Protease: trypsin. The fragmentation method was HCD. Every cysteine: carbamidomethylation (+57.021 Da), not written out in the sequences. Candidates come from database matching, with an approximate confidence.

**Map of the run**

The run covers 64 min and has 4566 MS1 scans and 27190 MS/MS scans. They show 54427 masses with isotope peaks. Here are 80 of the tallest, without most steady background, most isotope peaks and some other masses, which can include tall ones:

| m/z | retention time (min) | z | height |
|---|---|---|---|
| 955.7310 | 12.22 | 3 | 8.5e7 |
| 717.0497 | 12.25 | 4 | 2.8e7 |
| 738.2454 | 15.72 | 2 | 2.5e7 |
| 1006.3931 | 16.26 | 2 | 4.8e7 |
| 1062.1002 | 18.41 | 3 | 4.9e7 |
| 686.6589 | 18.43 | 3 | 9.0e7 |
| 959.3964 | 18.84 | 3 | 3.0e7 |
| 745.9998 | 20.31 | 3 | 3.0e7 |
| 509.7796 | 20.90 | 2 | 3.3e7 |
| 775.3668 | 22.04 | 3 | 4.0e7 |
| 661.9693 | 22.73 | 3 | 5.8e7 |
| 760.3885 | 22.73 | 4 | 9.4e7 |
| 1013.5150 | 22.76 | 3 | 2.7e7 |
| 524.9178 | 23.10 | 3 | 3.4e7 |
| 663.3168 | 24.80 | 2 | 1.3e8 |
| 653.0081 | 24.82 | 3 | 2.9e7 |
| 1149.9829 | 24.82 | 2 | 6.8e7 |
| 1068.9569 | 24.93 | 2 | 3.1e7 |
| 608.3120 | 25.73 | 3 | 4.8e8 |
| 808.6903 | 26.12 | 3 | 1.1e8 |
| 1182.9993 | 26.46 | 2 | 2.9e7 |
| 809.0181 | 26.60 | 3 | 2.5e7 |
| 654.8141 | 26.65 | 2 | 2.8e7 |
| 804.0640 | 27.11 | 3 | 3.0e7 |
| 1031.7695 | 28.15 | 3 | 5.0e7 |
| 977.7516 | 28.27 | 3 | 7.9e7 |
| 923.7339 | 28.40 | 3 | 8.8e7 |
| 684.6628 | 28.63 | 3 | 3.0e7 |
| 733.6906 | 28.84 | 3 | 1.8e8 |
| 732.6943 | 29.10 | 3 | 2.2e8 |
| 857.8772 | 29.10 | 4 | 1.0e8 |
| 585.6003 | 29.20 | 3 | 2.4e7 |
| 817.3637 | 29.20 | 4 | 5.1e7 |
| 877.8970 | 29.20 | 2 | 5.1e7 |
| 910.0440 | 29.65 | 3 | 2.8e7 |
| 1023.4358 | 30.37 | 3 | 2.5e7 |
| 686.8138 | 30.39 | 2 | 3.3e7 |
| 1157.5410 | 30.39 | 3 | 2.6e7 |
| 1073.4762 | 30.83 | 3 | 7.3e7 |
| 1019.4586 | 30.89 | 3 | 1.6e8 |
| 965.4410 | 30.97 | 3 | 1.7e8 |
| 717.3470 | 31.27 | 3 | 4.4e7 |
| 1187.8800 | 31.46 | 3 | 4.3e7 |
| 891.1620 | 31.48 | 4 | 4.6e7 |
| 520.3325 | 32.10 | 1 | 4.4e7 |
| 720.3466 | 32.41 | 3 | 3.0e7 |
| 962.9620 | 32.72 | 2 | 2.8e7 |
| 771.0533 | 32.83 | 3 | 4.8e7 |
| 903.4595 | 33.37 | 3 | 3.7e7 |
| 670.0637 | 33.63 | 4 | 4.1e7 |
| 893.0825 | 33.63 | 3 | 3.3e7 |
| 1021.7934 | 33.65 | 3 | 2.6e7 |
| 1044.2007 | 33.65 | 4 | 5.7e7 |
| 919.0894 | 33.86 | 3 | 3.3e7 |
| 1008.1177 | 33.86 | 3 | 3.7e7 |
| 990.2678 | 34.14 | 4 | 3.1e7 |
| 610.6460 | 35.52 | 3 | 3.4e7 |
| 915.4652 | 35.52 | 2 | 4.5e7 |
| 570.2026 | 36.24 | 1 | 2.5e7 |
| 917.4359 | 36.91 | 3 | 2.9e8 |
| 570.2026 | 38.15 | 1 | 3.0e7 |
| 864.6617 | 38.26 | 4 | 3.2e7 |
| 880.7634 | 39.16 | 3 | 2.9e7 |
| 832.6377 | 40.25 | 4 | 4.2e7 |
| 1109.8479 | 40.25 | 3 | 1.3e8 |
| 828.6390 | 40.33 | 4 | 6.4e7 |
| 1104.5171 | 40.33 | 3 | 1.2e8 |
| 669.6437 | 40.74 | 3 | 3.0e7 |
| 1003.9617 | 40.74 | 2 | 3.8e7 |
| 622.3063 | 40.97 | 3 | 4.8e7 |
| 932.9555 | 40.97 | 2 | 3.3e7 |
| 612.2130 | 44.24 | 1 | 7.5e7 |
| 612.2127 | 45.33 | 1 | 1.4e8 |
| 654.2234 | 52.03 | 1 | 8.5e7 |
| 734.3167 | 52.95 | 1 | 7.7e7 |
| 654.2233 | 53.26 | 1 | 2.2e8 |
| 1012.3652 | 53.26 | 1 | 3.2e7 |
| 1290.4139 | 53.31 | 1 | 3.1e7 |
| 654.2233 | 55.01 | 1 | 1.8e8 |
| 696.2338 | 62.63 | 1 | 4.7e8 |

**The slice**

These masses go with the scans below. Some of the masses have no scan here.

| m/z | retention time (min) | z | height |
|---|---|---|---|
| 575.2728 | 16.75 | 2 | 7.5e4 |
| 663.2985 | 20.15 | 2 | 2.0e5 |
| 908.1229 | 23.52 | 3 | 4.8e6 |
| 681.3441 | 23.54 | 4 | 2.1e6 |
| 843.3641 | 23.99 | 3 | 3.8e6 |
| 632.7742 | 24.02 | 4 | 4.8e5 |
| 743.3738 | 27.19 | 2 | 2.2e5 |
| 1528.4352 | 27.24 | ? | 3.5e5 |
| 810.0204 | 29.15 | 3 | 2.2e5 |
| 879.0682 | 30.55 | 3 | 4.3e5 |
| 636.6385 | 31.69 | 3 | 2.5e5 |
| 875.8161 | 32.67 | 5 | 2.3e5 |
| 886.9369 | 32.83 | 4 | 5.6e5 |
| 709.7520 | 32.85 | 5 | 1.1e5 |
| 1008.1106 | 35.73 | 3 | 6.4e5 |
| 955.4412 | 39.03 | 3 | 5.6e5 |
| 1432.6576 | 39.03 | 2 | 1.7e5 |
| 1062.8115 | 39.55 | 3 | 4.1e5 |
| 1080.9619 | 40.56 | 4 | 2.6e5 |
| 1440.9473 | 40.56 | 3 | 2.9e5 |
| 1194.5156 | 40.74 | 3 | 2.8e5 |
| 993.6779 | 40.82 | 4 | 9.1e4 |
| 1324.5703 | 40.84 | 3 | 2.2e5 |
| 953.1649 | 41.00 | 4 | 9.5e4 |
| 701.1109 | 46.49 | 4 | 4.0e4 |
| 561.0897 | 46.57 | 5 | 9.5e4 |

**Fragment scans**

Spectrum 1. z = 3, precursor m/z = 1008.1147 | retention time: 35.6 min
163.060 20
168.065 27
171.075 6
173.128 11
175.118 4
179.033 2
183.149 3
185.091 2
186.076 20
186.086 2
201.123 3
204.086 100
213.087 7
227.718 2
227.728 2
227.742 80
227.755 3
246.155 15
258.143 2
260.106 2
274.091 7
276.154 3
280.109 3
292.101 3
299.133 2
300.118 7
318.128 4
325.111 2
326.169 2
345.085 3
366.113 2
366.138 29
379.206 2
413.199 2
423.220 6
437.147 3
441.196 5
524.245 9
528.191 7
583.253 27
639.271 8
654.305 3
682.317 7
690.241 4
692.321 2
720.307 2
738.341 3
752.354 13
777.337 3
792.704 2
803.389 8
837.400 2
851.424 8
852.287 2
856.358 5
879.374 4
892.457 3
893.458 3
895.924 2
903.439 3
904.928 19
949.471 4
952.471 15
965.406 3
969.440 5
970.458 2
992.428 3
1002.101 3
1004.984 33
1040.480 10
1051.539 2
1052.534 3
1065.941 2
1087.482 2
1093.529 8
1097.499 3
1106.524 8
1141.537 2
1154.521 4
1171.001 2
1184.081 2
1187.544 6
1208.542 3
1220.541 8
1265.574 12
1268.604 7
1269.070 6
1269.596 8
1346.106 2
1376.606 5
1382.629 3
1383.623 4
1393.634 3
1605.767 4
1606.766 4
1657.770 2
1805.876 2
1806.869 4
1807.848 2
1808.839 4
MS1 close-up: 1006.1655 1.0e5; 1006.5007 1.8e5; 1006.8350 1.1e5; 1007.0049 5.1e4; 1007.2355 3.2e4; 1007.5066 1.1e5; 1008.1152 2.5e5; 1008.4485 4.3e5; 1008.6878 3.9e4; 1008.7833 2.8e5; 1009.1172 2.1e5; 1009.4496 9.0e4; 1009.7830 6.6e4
Top hit: STELCAGHLAGGIDSCQGDSGGPLVCFEK [very high, 99%]
Matched peaks: {"171.075": "b2-H2O", "186.086": "int(AGG)", "258.143": "y2-H2O", "276.154": "y2", "299.133": "int(SGGP)", "300.118": "b3-H2O", "318.128": "b3", "379.206": "int(AGHL)", "413.199": "b4-H2O", "423.220": "y3", "437.147": "int(CFE)", "583.253": "y4", "682.317": "y5", "777.337": "y14^2", "856.358": "b8", "879.374": "b17^2", "892.457": "y7", "893.458": "y7 13C", "949.471": "y8", "965.406": "b19^2", "969.440": "b9", "1002.101": "parent-H2O^3", "1040.480": "b10", "1065.941": "b22^2", "1093.529": "y10", "1097.499": "b11", "1154.521": "b12", "1171.001": "b24^2", "1208.542": "y11", "1220.541": "b25^2", "1265.574": "y12", "1376.606": "y13-NH3", "1382.629": "b14", "1383.623": "b14 13C", "1393.634": "y13"}

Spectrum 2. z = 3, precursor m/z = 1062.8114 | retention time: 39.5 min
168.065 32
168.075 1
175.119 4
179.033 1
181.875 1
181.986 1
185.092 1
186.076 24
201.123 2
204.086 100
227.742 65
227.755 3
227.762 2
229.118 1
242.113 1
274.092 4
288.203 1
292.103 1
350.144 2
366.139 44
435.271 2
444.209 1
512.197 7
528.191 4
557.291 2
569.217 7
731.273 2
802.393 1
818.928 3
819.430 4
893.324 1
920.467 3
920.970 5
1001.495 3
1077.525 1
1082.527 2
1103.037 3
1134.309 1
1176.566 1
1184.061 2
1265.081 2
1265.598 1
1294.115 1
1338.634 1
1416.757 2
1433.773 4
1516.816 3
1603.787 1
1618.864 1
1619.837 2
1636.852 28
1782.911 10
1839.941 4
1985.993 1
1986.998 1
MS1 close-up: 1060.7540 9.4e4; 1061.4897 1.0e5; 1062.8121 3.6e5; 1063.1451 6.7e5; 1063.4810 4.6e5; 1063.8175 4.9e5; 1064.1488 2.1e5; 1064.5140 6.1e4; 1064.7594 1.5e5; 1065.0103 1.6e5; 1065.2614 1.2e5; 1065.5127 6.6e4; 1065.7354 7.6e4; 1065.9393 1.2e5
Top hit: DITNLINNTFIR carrying about 1753 Da of N-glycan of unsettled composition [high, 90%]
Matched peaks: {"168.065": "HexNAc-2H2O oxonium", "175.119": "y1", "186.076": "HexNAc-H2O oxonium", "201.123": "a2", "204.086": "HexNAc oxonium", "229.118": "b2", "288.203": "y2", "366.139": "HexHexNAc oxonium", "435.271": "y3", "444.209": "b4", "512.197": "HexHexNAcFuc oxonium", "528.191": "Hex2HexNAc oxonium", "557.291": "b5", "818.928": "Y1^2", "819.430": "Y1^2 13C", "920.467": "Y2^2", "920.970": "Y2^2 13C", "1001.495": "Y3^2", "1082.527": "Y4^2", "1433.773": "Y0", "1636.852": "Y1", "1782.911": "Y1+Fuc", "1839.941": "Y2", "1985.993": "Y2+Fuc", "1986.998": "Y2+Fuc 13C"}

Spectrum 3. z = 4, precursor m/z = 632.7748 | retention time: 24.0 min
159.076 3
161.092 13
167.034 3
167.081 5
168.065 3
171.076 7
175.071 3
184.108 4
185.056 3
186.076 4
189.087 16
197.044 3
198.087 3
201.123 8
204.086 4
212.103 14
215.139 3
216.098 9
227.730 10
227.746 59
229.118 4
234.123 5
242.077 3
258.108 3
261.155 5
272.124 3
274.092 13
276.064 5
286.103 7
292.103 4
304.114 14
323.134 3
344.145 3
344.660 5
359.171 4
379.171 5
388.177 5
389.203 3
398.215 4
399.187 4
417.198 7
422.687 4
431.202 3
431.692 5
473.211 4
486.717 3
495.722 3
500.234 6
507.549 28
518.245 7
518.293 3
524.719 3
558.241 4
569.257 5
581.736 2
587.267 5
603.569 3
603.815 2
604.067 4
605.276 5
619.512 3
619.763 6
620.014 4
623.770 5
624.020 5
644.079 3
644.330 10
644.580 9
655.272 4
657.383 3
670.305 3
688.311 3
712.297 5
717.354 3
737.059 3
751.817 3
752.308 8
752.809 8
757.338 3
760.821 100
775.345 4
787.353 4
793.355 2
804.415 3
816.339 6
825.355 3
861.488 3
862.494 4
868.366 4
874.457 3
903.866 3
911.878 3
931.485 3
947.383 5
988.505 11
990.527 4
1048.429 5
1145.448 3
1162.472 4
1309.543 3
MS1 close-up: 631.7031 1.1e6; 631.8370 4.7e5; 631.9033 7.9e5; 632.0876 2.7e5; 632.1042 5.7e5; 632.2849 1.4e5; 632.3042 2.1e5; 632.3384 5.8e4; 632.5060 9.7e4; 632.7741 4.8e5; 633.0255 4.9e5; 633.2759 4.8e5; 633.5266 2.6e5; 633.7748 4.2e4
Top hit: TSDLTSTSSQPNFNTCTQCHNK [very high, 99%]
Matched peaks: {"161.092": "a2", "171.076": "b2-H2O", "175.071": "int(SS)", "184.108": "int(PN-CO)", "189.087": "b2", "198.087": "int(SQ-H2O)", "201.123": "int(DL-CO)", "212.103": "int(PN)", "215.139": "int(LT)", "216.098": "int(SQ)", "229.118": "int(DL)", "261.155": "y2", "286.103": "b3-H2O", "304.114": "b3", "359.171": "int(PNF)", "389.203": "a4", "398.215": "y3", "399.187": "b4-H2O", "417.198": "b4", "473.211": "int(PNFN)", "500.234": "b5-H2O", "507.549": "y12^3", "518.245": "b5", "524.719": "y8^2", "558.241": "y4", "581.736": "y9^2", "587.267": "b6-H2O", "605.276": "b6", "655.272": "y10^2", "688.311": "b7-H2O", "712.297": "y11^2", "751.817": "y12-H2O^2", "752.308": "y12-NH3^2", "752.809": "y12-NH3^2 13C", "760.821": "y12^2", "775.345": "b8-H2O", "787.353": "y6", "793.355": "b8", "816.339": "y13-NH3^2", "868.366": "y14^2", "911.878": "y15^2", "947.383": "y7", "1048.429": "y8", "1145.448": "y9-NH3", "1162.472": "y9", "1309.543": "y10"}

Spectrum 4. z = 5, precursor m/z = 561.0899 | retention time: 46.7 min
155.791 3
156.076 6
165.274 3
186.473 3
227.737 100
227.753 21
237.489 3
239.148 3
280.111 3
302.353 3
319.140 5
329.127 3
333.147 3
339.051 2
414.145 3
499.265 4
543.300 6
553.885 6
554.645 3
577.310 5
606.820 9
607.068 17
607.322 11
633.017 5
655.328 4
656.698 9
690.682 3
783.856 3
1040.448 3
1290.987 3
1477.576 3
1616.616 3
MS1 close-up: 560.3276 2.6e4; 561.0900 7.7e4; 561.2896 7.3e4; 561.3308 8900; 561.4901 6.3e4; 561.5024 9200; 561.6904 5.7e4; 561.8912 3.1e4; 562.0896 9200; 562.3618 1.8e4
Top hit: EFTPCAQAAFQKVVAGVASALAHKYH [high, 90%]
Matched peaks: {"156.076": "y1", "319.140": "y2", "499.265": "y9^2", "577.310": "y11^2", "633.017": "y18^3", "655.328": "y5", "656.698": "y19^3"}

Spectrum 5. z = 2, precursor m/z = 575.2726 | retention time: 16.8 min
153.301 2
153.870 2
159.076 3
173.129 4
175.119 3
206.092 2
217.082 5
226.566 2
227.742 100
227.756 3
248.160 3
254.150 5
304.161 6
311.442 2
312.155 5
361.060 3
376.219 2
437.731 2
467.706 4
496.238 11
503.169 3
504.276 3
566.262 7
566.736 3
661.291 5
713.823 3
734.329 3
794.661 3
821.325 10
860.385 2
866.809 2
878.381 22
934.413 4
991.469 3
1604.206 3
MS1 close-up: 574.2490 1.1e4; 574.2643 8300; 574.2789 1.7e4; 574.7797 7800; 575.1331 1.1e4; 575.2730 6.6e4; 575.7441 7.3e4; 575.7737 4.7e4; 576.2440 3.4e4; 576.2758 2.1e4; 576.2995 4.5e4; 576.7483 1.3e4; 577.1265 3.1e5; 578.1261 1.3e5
Top hit: ASLGSDDGAQTK [very high, 99%]
Matched peaks: {"159.076": "b2", "248.160": "y2", "254.150": "b3-H2O", "376.219": "y3", "496.238": "y10^2", "504.276": "y5", "566.262": "parent-H2O^2", "734.329": "y7", "878.381": "y9", "991.469": "y10"}

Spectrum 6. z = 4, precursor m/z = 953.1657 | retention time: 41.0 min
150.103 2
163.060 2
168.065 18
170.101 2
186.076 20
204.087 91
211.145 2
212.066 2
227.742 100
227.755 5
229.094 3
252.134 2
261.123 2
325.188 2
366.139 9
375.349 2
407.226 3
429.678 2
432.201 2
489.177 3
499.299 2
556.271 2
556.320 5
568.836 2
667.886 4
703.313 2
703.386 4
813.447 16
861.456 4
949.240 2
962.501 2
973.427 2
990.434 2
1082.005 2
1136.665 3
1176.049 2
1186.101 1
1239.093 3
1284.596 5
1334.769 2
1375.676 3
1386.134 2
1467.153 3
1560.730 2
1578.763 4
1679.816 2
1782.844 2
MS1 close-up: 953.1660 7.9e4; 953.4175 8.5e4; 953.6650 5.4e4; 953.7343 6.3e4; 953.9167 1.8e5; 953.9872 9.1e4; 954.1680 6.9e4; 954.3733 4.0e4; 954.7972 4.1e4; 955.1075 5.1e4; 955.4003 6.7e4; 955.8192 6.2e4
Top hit: NNMEITWTPMNATSAFGPNLR carrying about 1445 Da of N-glycan of unsettled composition [high, 90%]
Matched peaks: {"168.065": "HexNAc-2H2O oxonium", "186.076": "HexNAc-H2O oxonium", "204.087": "HexNAc oxonium", "212.066": "b2-NH3", "229.094": "b2", "325.188": "int(PNL)", "366.139": "HexHexNAc oxonium", "489.177": "b4", "499.299": "y4", "556.320": "y5", "703.313": "b6", "703.386": "y6", "861.456": "y8", "962.501": "y9", "990.434": "b8", "1284.596": "Y1^2", "1375.676": "y13", "1386.134": "Y2^2", "1467.153": "Y3^2"}

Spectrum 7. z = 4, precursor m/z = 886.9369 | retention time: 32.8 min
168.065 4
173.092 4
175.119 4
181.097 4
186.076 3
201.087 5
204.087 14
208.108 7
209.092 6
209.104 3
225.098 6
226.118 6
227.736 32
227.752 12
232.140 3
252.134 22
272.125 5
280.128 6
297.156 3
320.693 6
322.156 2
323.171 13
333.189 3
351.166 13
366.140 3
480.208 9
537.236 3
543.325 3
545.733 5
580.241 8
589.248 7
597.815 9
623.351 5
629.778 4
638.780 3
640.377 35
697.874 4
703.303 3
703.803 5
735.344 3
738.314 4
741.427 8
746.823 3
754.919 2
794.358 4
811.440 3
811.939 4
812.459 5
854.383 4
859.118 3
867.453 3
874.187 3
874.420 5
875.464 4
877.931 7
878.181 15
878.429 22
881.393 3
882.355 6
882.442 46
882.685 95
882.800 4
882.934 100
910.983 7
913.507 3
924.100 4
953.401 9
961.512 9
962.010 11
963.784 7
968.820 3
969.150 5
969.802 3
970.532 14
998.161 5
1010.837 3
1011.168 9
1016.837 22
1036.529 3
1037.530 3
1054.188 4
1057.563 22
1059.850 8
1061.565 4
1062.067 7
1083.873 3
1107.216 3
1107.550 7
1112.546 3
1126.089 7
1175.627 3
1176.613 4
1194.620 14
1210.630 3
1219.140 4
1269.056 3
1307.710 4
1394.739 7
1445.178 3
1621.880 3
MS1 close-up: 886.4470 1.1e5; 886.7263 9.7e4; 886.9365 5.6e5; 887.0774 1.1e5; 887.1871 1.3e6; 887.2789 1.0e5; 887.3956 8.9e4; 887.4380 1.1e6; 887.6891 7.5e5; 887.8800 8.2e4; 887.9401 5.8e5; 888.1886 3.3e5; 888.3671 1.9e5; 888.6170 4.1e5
Top hit: QPAAEGSGSDAHSVESLTAQNLSLHSGTATPPLTGR [very high, 99%]
Matched peaks: {"173.092": "int(TA)", "175.119": "y1", "201.087": "int(AE)", "208.108": "b2-H2O", "209.092": "b2-NH3", "209.104": "int(AH)", "225.098": "int(HS)", "226.118": "b2", "232.140": "y2", "272.125": "int(AAE)", "280.128": "b3-NH3", "297.156": "b3", "320.693": "y6^2", "333.189": "y3", "351.166": "b4-NH3", "480.208": "b5-NH3", "537.236": "b6-NH3", "543.325": "y5", "545.733": "b12-H2O^2", "589.248": "b13-H2O^2", "597.815": "y12^2", "623.351": "y6-NH3", "638.780": "b14-H2O^2", "640.377": "y6", "697.874": "y14^2", "703.303": "b15-H2O^2", "703.803": "b15-NH3^2", "741.427": "y7", "746.823": "b16-H2O^2", "811.440": "y16^2", "811.939": "y16^2 13C", "812.459": "y8", "854.383": "b18-NH3^2", "875.464": "y17^2", "882.355": "b10-H2O", "882.442": "parent-H2O^4", "882.685": "parent-NH3^4", "882.934": "parent-NH3^4 13C", "910.983": "y18^2", "913.507": "y9", "953.401": "b11-H2O", "961.512": "y19^2", "962.010": "y19^2 13C", "968.820": "y29^3", "969.150": "y29^3 13C", "970.532": "y10", "1016.837": "y31^3", "1057.563": "y11", "1059.850": "y32^3", "1061.565": "y21^2", "1062.067": "y21^2 13C", "1107.216": "y34^3", "1107.550": "y34^3 13C", "1126.089": "y22^2", "1175.627": "y23^2", "1176.613": "y12-H2O", "1194.620": "y12", "1210.630": "y24-NH3^2", "1219.140": "y24^2", "1307.710": "y13", "1394.739": "y14", "1621.880": "y16"}

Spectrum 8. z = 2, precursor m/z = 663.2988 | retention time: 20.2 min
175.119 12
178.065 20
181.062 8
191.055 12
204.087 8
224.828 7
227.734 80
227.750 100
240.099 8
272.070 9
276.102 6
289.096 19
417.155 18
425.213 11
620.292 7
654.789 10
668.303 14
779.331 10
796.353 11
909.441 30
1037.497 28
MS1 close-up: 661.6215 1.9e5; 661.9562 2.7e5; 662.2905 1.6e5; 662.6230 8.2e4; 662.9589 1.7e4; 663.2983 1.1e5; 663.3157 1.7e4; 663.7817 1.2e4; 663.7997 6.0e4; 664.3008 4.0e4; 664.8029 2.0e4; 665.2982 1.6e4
Top hit: CQQLQQDYSR [very high, 99%]
Matched peaks: {"175.119": "y1", "272.070": "b2-NH3", "289.096": "b2", "417.155": "b3", "425.213": "y3", "654.789": "parent-NH3^2", "668.303": "y5", "779.331": "y6-NH3", "796.353": "y6", "909.441": "y7", "1037.497": "y8"}

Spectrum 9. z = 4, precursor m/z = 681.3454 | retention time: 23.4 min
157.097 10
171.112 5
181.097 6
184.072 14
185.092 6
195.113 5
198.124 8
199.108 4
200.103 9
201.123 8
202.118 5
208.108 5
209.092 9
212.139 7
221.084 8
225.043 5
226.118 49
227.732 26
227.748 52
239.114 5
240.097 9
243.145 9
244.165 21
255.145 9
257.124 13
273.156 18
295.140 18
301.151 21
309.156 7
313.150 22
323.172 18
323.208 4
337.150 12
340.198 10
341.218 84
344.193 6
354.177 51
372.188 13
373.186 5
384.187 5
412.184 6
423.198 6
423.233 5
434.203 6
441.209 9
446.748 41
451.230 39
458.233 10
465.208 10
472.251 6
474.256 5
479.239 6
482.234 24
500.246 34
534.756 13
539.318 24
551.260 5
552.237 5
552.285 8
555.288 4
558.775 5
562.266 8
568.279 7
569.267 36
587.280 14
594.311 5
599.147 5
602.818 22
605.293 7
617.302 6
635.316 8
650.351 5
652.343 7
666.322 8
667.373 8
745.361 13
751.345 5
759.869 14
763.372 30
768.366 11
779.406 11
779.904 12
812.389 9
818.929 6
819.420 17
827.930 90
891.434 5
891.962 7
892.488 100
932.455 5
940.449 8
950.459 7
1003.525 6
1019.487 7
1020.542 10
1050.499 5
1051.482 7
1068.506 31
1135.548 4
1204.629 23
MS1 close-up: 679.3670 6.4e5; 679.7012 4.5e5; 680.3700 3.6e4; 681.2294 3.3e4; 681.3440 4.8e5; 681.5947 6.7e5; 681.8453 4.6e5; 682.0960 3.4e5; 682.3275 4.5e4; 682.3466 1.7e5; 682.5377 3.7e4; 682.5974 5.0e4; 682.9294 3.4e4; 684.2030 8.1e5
Top hit: GSGVAQSPQQQPPQQPSQPQQPTPPK [very high, 99%]
Matched peaks: {"157.097": "int(GV)", "171.112": "y3^2", "181.097": "int(PT-H2O)", "184.072": "b3-H2O", "185.092": "int(SP)", "195.113": "int(PP)", "198.124": "int(PQ-CO)", "199.108": "int(PT)", "200.103": "int(AQ)", "226.118": "int(PQ)", "244.165": "y2", "257.124": "int(QQ)", "273.156": "a4", "295.140": "int(QSP-H2O)", "301.151": "b4", "313.150": "int(QSP)", "323.172": "int(QPP)", "323.208": "y3-H2O", "341.218": "y3", "344.193": "a5", "354.177": "b5-H2O", "372.188": "b5", "384.187": "int(AQSP)", "441.209": "int(QSPQ)", "446.748": "y8^2", "451.230": "int(QQPP)", "472.251": "a6", "482.234": "b6-H2O", "500.246": "b6", "539.318": "y5", "569.267": "b7-H2O", "587.280": "b7", "594.311": "y11-NH3^2", "602.818": "y11^2", "635.316": "int(PPQQPS)", "650.351": "y6-NH3", "666.322": "b8-H2O", "667.373": "y6", "779.406": "y14^2", "779.904": "y14^2 13C", "812.389": "b9", "818.929": "y15-H2O^2", "819.420": "y15-NH3^2", "827.930": "y15^2", "891.962": "y16^2", "892.488": "y8", "940.449": "b10", "1003.525": "y9-NH3", "1020.542": "y9", "1050.499": "b11-H2O", "1051.482": "b11-NH3", "1068.506": "b11", "1204.629": "y11"}

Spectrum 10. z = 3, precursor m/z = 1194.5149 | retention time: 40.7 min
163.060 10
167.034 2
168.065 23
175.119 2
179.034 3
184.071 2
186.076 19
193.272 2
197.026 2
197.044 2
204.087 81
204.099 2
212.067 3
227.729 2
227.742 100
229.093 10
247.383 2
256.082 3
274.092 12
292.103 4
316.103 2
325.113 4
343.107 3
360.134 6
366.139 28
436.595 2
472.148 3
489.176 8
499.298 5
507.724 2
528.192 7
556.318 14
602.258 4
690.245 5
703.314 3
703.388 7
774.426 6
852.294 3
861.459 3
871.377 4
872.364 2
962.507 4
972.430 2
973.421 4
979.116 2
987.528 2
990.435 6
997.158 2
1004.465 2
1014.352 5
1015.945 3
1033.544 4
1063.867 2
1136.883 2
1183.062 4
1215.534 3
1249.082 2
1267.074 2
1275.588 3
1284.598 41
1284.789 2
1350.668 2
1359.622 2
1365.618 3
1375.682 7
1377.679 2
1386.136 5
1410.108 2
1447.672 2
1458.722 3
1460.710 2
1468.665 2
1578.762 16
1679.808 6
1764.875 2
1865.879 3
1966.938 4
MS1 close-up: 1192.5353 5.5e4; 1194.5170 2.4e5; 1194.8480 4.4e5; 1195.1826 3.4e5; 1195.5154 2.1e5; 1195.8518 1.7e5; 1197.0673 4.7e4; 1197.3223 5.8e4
Top hit: NNMEITWTPMNATSAFGPNLR plus an N-glycan near 1216 Da; its composition is open [high, 90%]
Matched peaks: {"168.065": "HexNAc-2H2O oxonium", "175.119": "y1", "186.076": "HexNAc-H2O oxonium", "204.087": "HexNAc oxonium", "212.067": "b2-NH3", "229.093": "b2", "343.107": "b3-NH3", "360.134": "b3", "366.139": "HexHexNAc oxonium", "472.148": "b4-NH3", "489.176": "b4", "499.298": "y4", "528.192": "Hex2HexNAc oxonium", "556.318": "y5", "602.258": "b5", "703.314": "b6", "703.388": "y6", "774.426": "y7", "861.459": "y8", "871.377": "b7-H2O", "872.364": "b7-NH3", "962.507": "y9", "972.430": "b8-H2O", "990.435": "b8", "1033.544": "y10", "1183.062": "Y0^2", "1284.598": "Y1^2", "1375.682": "y13", "1386.136": "Y2^2", "1458.722": "y14-H2O"}

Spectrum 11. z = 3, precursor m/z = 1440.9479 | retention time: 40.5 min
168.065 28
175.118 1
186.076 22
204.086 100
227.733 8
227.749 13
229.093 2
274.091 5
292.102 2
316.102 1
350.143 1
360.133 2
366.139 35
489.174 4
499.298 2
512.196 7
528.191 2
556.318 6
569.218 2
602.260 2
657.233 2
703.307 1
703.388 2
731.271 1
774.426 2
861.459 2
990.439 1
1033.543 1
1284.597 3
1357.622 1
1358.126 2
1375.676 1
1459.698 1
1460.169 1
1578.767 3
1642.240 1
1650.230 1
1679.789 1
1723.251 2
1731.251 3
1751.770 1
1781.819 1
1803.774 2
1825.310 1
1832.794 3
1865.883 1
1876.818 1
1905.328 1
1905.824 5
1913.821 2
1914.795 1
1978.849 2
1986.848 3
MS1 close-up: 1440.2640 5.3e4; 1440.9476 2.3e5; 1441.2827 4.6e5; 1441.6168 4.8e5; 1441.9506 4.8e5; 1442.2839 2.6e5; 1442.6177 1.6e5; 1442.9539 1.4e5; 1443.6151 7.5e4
Top hit: NNMEITWTPMNATSAFGPNLR with an N-glycan of about 1956 Da, composition not settled [high, 90%]
Matched peaks: {"168.065": "HexNAc-2H2O oxonium", "175.118": "y1", "186.076": "HexNAc-H2O oxonium", "204.086": "HexNAc oxonium", "229.093": "b2", "360.133": "b3", "366.139": "HexHexNAc oxonium", "489.174": "b4", "499.298": "y4", "512.196": "HexHexNAcFuc oxonium", "528.191": "Hex2HexNAc oxonium", "556.318": "y5", "602.260": "b5", "703.307": "b6", "703.388": "y6", "774.426": "y7", "861.459": "y8", "990.439": "b8", "1033.543": "y10", "1284.597": "Y1^2", "1357.622": "Y1+Fuc^2", "1358.126": "Y1+Fuc^2 13C", "1375.676": "y13", "1459.698": "y14-NH3"}

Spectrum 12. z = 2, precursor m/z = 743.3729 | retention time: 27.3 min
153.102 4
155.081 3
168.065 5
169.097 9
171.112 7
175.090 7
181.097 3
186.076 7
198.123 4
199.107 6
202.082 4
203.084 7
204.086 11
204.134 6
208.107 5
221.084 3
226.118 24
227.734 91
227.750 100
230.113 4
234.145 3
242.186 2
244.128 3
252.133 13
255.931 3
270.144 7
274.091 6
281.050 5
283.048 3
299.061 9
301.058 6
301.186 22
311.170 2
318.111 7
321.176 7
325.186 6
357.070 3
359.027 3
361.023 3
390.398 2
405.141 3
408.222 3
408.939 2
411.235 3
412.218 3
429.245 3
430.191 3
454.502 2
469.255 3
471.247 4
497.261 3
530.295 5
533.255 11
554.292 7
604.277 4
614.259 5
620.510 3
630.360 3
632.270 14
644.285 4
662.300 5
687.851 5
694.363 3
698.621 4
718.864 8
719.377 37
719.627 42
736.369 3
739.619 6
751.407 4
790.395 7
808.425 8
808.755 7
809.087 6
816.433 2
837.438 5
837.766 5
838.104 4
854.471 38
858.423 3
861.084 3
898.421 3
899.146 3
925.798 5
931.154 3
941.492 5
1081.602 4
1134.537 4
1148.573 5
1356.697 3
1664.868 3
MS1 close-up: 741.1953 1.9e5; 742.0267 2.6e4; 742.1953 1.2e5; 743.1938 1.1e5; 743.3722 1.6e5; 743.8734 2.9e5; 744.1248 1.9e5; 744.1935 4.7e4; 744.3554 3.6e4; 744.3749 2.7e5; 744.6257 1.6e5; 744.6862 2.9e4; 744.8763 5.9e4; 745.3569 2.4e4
Top hit: MADSGGLPQVTQPGK [very high, 99%]
Matched peaks: {"175.090": "a2", "203.084": "b2", "204.134": "y2", "301.186": "y3", "318.111": "b3", "405.141": "b4", "411.235": "y4-H2O", "412.218": "y4-NH3", "429.245": "y4", "530.295": "y5", "604.277": "a7", "614.259": "b7-H2O", "632.270": "b7", "837.438": "y8-NH3", "854.471": "y8", "1081.602": "y11"}

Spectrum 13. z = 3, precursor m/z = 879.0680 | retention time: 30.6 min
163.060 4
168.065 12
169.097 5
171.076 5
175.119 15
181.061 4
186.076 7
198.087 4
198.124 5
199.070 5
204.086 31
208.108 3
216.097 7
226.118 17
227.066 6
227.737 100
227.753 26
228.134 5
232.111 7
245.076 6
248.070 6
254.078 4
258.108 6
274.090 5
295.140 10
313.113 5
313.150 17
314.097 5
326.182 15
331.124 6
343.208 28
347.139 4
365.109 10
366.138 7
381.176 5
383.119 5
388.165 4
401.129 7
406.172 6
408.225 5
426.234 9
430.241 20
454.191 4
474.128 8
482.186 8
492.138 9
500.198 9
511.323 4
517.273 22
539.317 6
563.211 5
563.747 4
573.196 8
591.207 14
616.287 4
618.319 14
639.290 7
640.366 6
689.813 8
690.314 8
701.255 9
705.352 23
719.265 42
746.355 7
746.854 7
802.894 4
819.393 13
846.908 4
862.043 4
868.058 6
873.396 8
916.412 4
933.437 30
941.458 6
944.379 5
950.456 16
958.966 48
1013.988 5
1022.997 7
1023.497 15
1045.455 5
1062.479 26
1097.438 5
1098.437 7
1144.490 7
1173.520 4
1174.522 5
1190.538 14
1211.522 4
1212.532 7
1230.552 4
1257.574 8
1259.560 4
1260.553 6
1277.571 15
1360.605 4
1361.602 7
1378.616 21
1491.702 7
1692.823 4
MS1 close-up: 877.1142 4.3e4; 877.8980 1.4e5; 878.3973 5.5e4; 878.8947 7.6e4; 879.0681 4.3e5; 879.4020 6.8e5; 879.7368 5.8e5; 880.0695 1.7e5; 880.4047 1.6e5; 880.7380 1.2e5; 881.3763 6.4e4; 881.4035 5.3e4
Top hit: EDSCVQPQSLLTSQENNSTSSPAR [very high, 99%]
Matched peaks: {"169.097": "int(PA)", "175.119": "y1", "198.087": "int(QS-H2O)", "198.124": "int(QP-CO)", "216.097": "int(QS)", "226.118": "int(QP)", "227.066": "b2-H2O", "228.134": "int(VQ)", "245.076": "b2", "248.070": "int(SC)", "258.108": "int(QE)", "295.140": "int(PQS-H2O)", "313.150": "int(PQS)", "314.097": "b3-H2O", "326.182": "y3-NH3", "343.208": "y3", "347.139": "int(SCV)", "388.165": "int(CVQ)", "426.234": "int(PQSL)", "430.241": "y4", "474.128": "b4-H2O", "492.138": "b4", "517.273": "y5", "539.317": "int(PQSLL)", "563.211": "a5", "573.196": "b5-H2O", "591.207": "b5", "618.319": "y6", "639.290": "y12^2", "640.366": "int(PQSLLT)", "689.813": "y13^2", "690.314": "y13^2 13C", "701.255": "b6-H2O", "705.352": "y7", "719.265": "b6", "746.355": "y14^2", "746.854": "y14^2 13C", "802.894": "y15^2", "819.393": "y8", "873.396": "parent-NH3^3", "916.412": "y9-NH3", "933.437": "y9", "944.379": "b8", "950.456": "y18-NH3^2", "958.966": "y18^2", "1013.988": "y19-H2O^2", "1022.997": "y19^2", "1023.497": "y19^2 13C", "1045.455": "y10-NH3", "1062.479": "y10", "1144.490": "b10", "1173.520": "y11-NH3", "1174.522": "y11-NH3 13C", "1190.538": "y11", "1257.574": "b11", "1259.560": "y12-H2O", "1260.553": "y12-NH3", "1277.571": "y12", "1360.605": "y13-H2O", "1361.602": "y13-NH3", "1378.616": "y13", "1491.702": "y14"}

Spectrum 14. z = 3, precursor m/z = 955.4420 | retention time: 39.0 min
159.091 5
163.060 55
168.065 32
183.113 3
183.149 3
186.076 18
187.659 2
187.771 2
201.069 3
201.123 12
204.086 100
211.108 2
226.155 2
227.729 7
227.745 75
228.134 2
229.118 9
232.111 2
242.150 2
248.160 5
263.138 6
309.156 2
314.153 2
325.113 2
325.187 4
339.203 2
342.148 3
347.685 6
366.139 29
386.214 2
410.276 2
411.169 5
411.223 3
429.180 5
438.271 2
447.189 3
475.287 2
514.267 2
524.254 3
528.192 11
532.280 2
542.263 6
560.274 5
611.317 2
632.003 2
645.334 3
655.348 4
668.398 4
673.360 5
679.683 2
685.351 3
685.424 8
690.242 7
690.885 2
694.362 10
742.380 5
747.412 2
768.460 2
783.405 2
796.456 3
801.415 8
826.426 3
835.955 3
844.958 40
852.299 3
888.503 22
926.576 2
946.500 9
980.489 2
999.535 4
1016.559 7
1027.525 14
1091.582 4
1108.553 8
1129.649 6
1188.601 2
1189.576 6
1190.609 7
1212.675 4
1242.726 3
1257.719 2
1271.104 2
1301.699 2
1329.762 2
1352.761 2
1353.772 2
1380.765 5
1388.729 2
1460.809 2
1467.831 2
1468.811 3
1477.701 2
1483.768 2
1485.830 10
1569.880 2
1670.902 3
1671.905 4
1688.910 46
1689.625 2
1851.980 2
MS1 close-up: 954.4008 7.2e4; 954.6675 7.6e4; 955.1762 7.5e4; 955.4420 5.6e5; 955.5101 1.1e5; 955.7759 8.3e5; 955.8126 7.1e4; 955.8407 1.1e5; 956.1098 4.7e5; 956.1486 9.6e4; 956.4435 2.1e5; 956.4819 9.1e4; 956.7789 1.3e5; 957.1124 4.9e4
Top hit: EVMSLLQPLN(HexNAc2Hex6)ITK [high, 90%]
Matched peaks: {"168.065": "HexNAc-2H2O oxonium", "186.076": "HexNAc-H2O oxonium", "201.123": "a2", "204.086": "HexNAc oxonium", "211.108": "b2-H2O", "228.134": "int(LN)", "229.118": "b2", "242.150": "int(LQ)", "248.160": "y2", "325.187": "int(PLN)", "339.203": "int(LQP)", "342.148": "b3-H2O", "366.139": "HexHexNAc oxonium", "429.180": "b4-H2O", "438.271": "int(PLNI)", "447.189": "b4", "475.287": "y4", "528.192": "Hex2HexNAc oxonium", "532.280": "a5", "542.263": "b5-H2O", "560.274": "b5", "655.348": "b6-H2O", "668.398": "y6-NH3", "673.360": "b6", "685.351": "Y3^3", "685.424": "y6", "783.405": "b7-H2O", "796.456": "y7-NH3", "801.415": "b7", "844.958": "Y1^2", "946.500": "Y2^2", "1027.525": "Y3^2", "1189.576": "Y5^2", "1257.719": "y11", "1485.830": "Y0", "1688.910": "Y1"}

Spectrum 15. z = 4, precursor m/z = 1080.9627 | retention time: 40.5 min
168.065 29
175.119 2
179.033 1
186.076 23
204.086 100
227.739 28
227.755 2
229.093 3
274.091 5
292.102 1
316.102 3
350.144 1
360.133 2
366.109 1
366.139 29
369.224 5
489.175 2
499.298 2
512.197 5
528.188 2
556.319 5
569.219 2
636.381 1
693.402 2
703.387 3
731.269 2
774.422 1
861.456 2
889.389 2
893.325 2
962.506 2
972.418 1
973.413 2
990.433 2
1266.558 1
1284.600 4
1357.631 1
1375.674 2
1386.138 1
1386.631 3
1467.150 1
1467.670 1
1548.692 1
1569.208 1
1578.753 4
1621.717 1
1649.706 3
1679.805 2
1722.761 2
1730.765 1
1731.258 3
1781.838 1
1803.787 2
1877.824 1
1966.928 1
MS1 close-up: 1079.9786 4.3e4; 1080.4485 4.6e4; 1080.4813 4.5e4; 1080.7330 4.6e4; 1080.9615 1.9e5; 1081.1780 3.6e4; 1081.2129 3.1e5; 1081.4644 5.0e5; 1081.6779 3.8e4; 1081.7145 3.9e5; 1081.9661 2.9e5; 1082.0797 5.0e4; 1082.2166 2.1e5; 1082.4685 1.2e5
Top hit: NNMEITWTPMNATSAFGPNLR carrying about 1956 Da of N-glycan of unsettled composition [high, 90%]
Matched peaks: {"168.065": "HexNAc-2H2O oxonium", "175.119": "y1", "186.076": "HexNAc-H2O oxonium", "204.086": "HexNAc oxonium", "229.093": "b2", "360.133": "b3", "366.139": "HexHexNAc oxonium", "489.175": "b4", "499.298": "y4", "512.197": "HexHexNAcFuc oxonium", "528.188": "Hex2HexNAc oxonium", "556.319": "y5", "703.387": "y6", "774.422": "y7", "861.456": "y8", "889.389": "b7", "962.506": "y9", "972.418": "b8-H2O", "973.413": "b8-NH3", "990.433": "b8", "1284.600": "Y1^2", "1357.631": "Y1+Fuc^2", "1375.674": "y13", "1386.138": "Y2^2", "1386.631": "Y2^2 13C", "1467.150": "Y3^2"}

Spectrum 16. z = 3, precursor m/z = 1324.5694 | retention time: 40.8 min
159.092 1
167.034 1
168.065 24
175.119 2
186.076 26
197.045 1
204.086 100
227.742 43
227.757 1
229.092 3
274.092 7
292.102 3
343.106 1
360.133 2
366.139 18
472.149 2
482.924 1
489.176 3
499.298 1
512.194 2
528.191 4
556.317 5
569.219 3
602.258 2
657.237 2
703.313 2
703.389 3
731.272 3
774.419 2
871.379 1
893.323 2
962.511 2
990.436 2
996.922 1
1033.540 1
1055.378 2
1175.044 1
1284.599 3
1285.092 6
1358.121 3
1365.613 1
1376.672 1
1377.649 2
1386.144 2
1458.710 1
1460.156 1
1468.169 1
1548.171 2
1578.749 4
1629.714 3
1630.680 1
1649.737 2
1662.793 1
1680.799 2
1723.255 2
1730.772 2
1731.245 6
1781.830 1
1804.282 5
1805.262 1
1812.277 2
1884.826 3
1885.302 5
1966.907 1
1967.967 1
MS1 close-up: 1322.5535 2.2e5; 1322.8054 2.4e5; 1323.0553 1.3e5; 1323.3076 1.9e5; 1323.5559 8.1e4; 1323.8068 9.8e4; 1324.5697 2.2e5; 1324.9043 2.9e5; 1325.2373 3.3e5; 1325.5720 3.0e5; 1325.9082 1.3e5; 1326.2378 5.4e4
Top hit: NNMEITWTPMNATSAFGPNLR plus an N-glycan near 1607 Da; its composition is open [high, 90%]
Matched peaks: {"159.092": "immonium W", "168.065": "HexNAc-2H2O oxonium", "175.119": "y1", "186.076": "HexNAc-H2O oxonium", "204.086": "HexNAc oxonium", "229.092": "b2", "343.106": "b3-NH3", "360.133": "b3", "366.139": "HexHexNAc oxonium", "472.149": "b4-NH3", "489.176": "b4", "499.298": "y4", "512.194": "HexHexNAcFuc oxonium", "528.191": "Hex2HexNAc oxonium", "556.317": "y5", "602.258": "b5", "703.313": "b6", "703.389": "y6", "774.419": "y7", "871.379": "b7-H2O", "962.511": "y9", "990.436": "b8", "1033.540": "y10", "1284.599": "Y1^2", "1285.092": "Y1^2 13C", "1386.144": "Y2^2", "1458.710": "y14-H2O", "1548.171": "Y4^2", "1662.793": "y15"}

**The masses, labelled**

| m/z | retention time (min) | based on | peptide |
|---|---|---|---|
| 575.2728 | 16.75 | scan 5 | ASLGSDDGAQTK |
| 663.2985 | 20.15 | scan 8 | CQQLQQDYSR |
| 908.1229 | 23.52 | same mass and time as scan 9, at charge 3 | GSGVAQSPQQQPPQQPSQPQQPTPPK |
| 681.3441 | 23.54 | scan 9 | GSGVAQSPQQQPPQQPSQPQQPTPPK |
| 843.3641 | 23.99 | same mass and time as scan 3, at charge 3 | TSDLTSTSSQPNFNTCTQCHNK |
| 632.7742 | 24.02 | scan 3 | TSDLTSTSSQPNFNTCTQCHNK |
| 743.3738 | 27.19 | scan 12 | MADSGGLPQVTQPGK |
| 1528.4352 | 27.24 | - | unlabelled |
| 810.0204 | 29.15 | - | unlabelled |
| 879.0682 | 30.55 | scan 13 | EDSCVQPQSLLTSQENNSTSSPAR |
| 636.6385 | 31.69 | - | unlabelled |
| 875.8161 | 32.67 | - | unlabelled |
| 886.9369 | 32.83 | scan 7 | QPAAEGSGSDAHSVESLTAQNLSLHSGTATPPLTGR |
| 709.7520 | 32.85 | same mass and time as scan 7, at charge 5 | QPAAEGSGSDAHSVESLTAQNLSLHSGTATPPLTGR |
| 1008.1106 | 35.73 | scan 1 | STELCAGHLAGGIDSCQGDSGGPLVCFEK |
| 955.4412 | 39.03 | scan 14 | EVMSLLQPLN(HexNAc2Hex6)ITK |
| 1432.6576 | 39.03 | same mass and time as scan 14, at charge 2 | EVMSLLQPLN(HexNAc2Hex6)ITK |
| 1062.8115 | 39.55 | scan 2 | DITNLINNTFIR with an N-glycan of about 1753 Da, composition not settled |
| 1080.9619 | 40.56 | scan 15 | NNMEITWTPMNATSAFGPNLR, glycosylated (about 1956 Da of glycan, composition uncertain) |
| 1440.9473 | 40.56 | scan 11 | NNMEITWTPMNATSAFGPNLR carrying about 1956 Da of N-glycan of unsettled composition |
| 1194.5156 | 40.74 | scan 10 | NNMEITWTPMNATSAFGPNLR carrying about 1216 Da of N-glycan of unsettled composition |
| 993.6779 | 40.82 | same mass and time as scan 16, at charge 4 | NNMEITWTPMNATSAFGPNLR carrying about 1607 Da of N-glycan of unsettled composition |
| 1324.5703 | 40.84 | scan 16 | NNMEITWTPMNATSAFGPNLR plus an N-glycan near 1607 Da; its composition is open |
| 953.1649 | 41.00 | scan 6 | NNMEITWTPMNATSAFGPNLR carrying about 1445 Da of N-glycan of unsettled composition |
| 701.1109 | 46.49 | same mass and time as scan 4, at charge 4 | EFTPCAQAAFQKVVAGVASALAHKYH |
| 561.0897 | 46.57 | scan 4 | EFTPCAQAAFQKVVAGVASALAHKYH |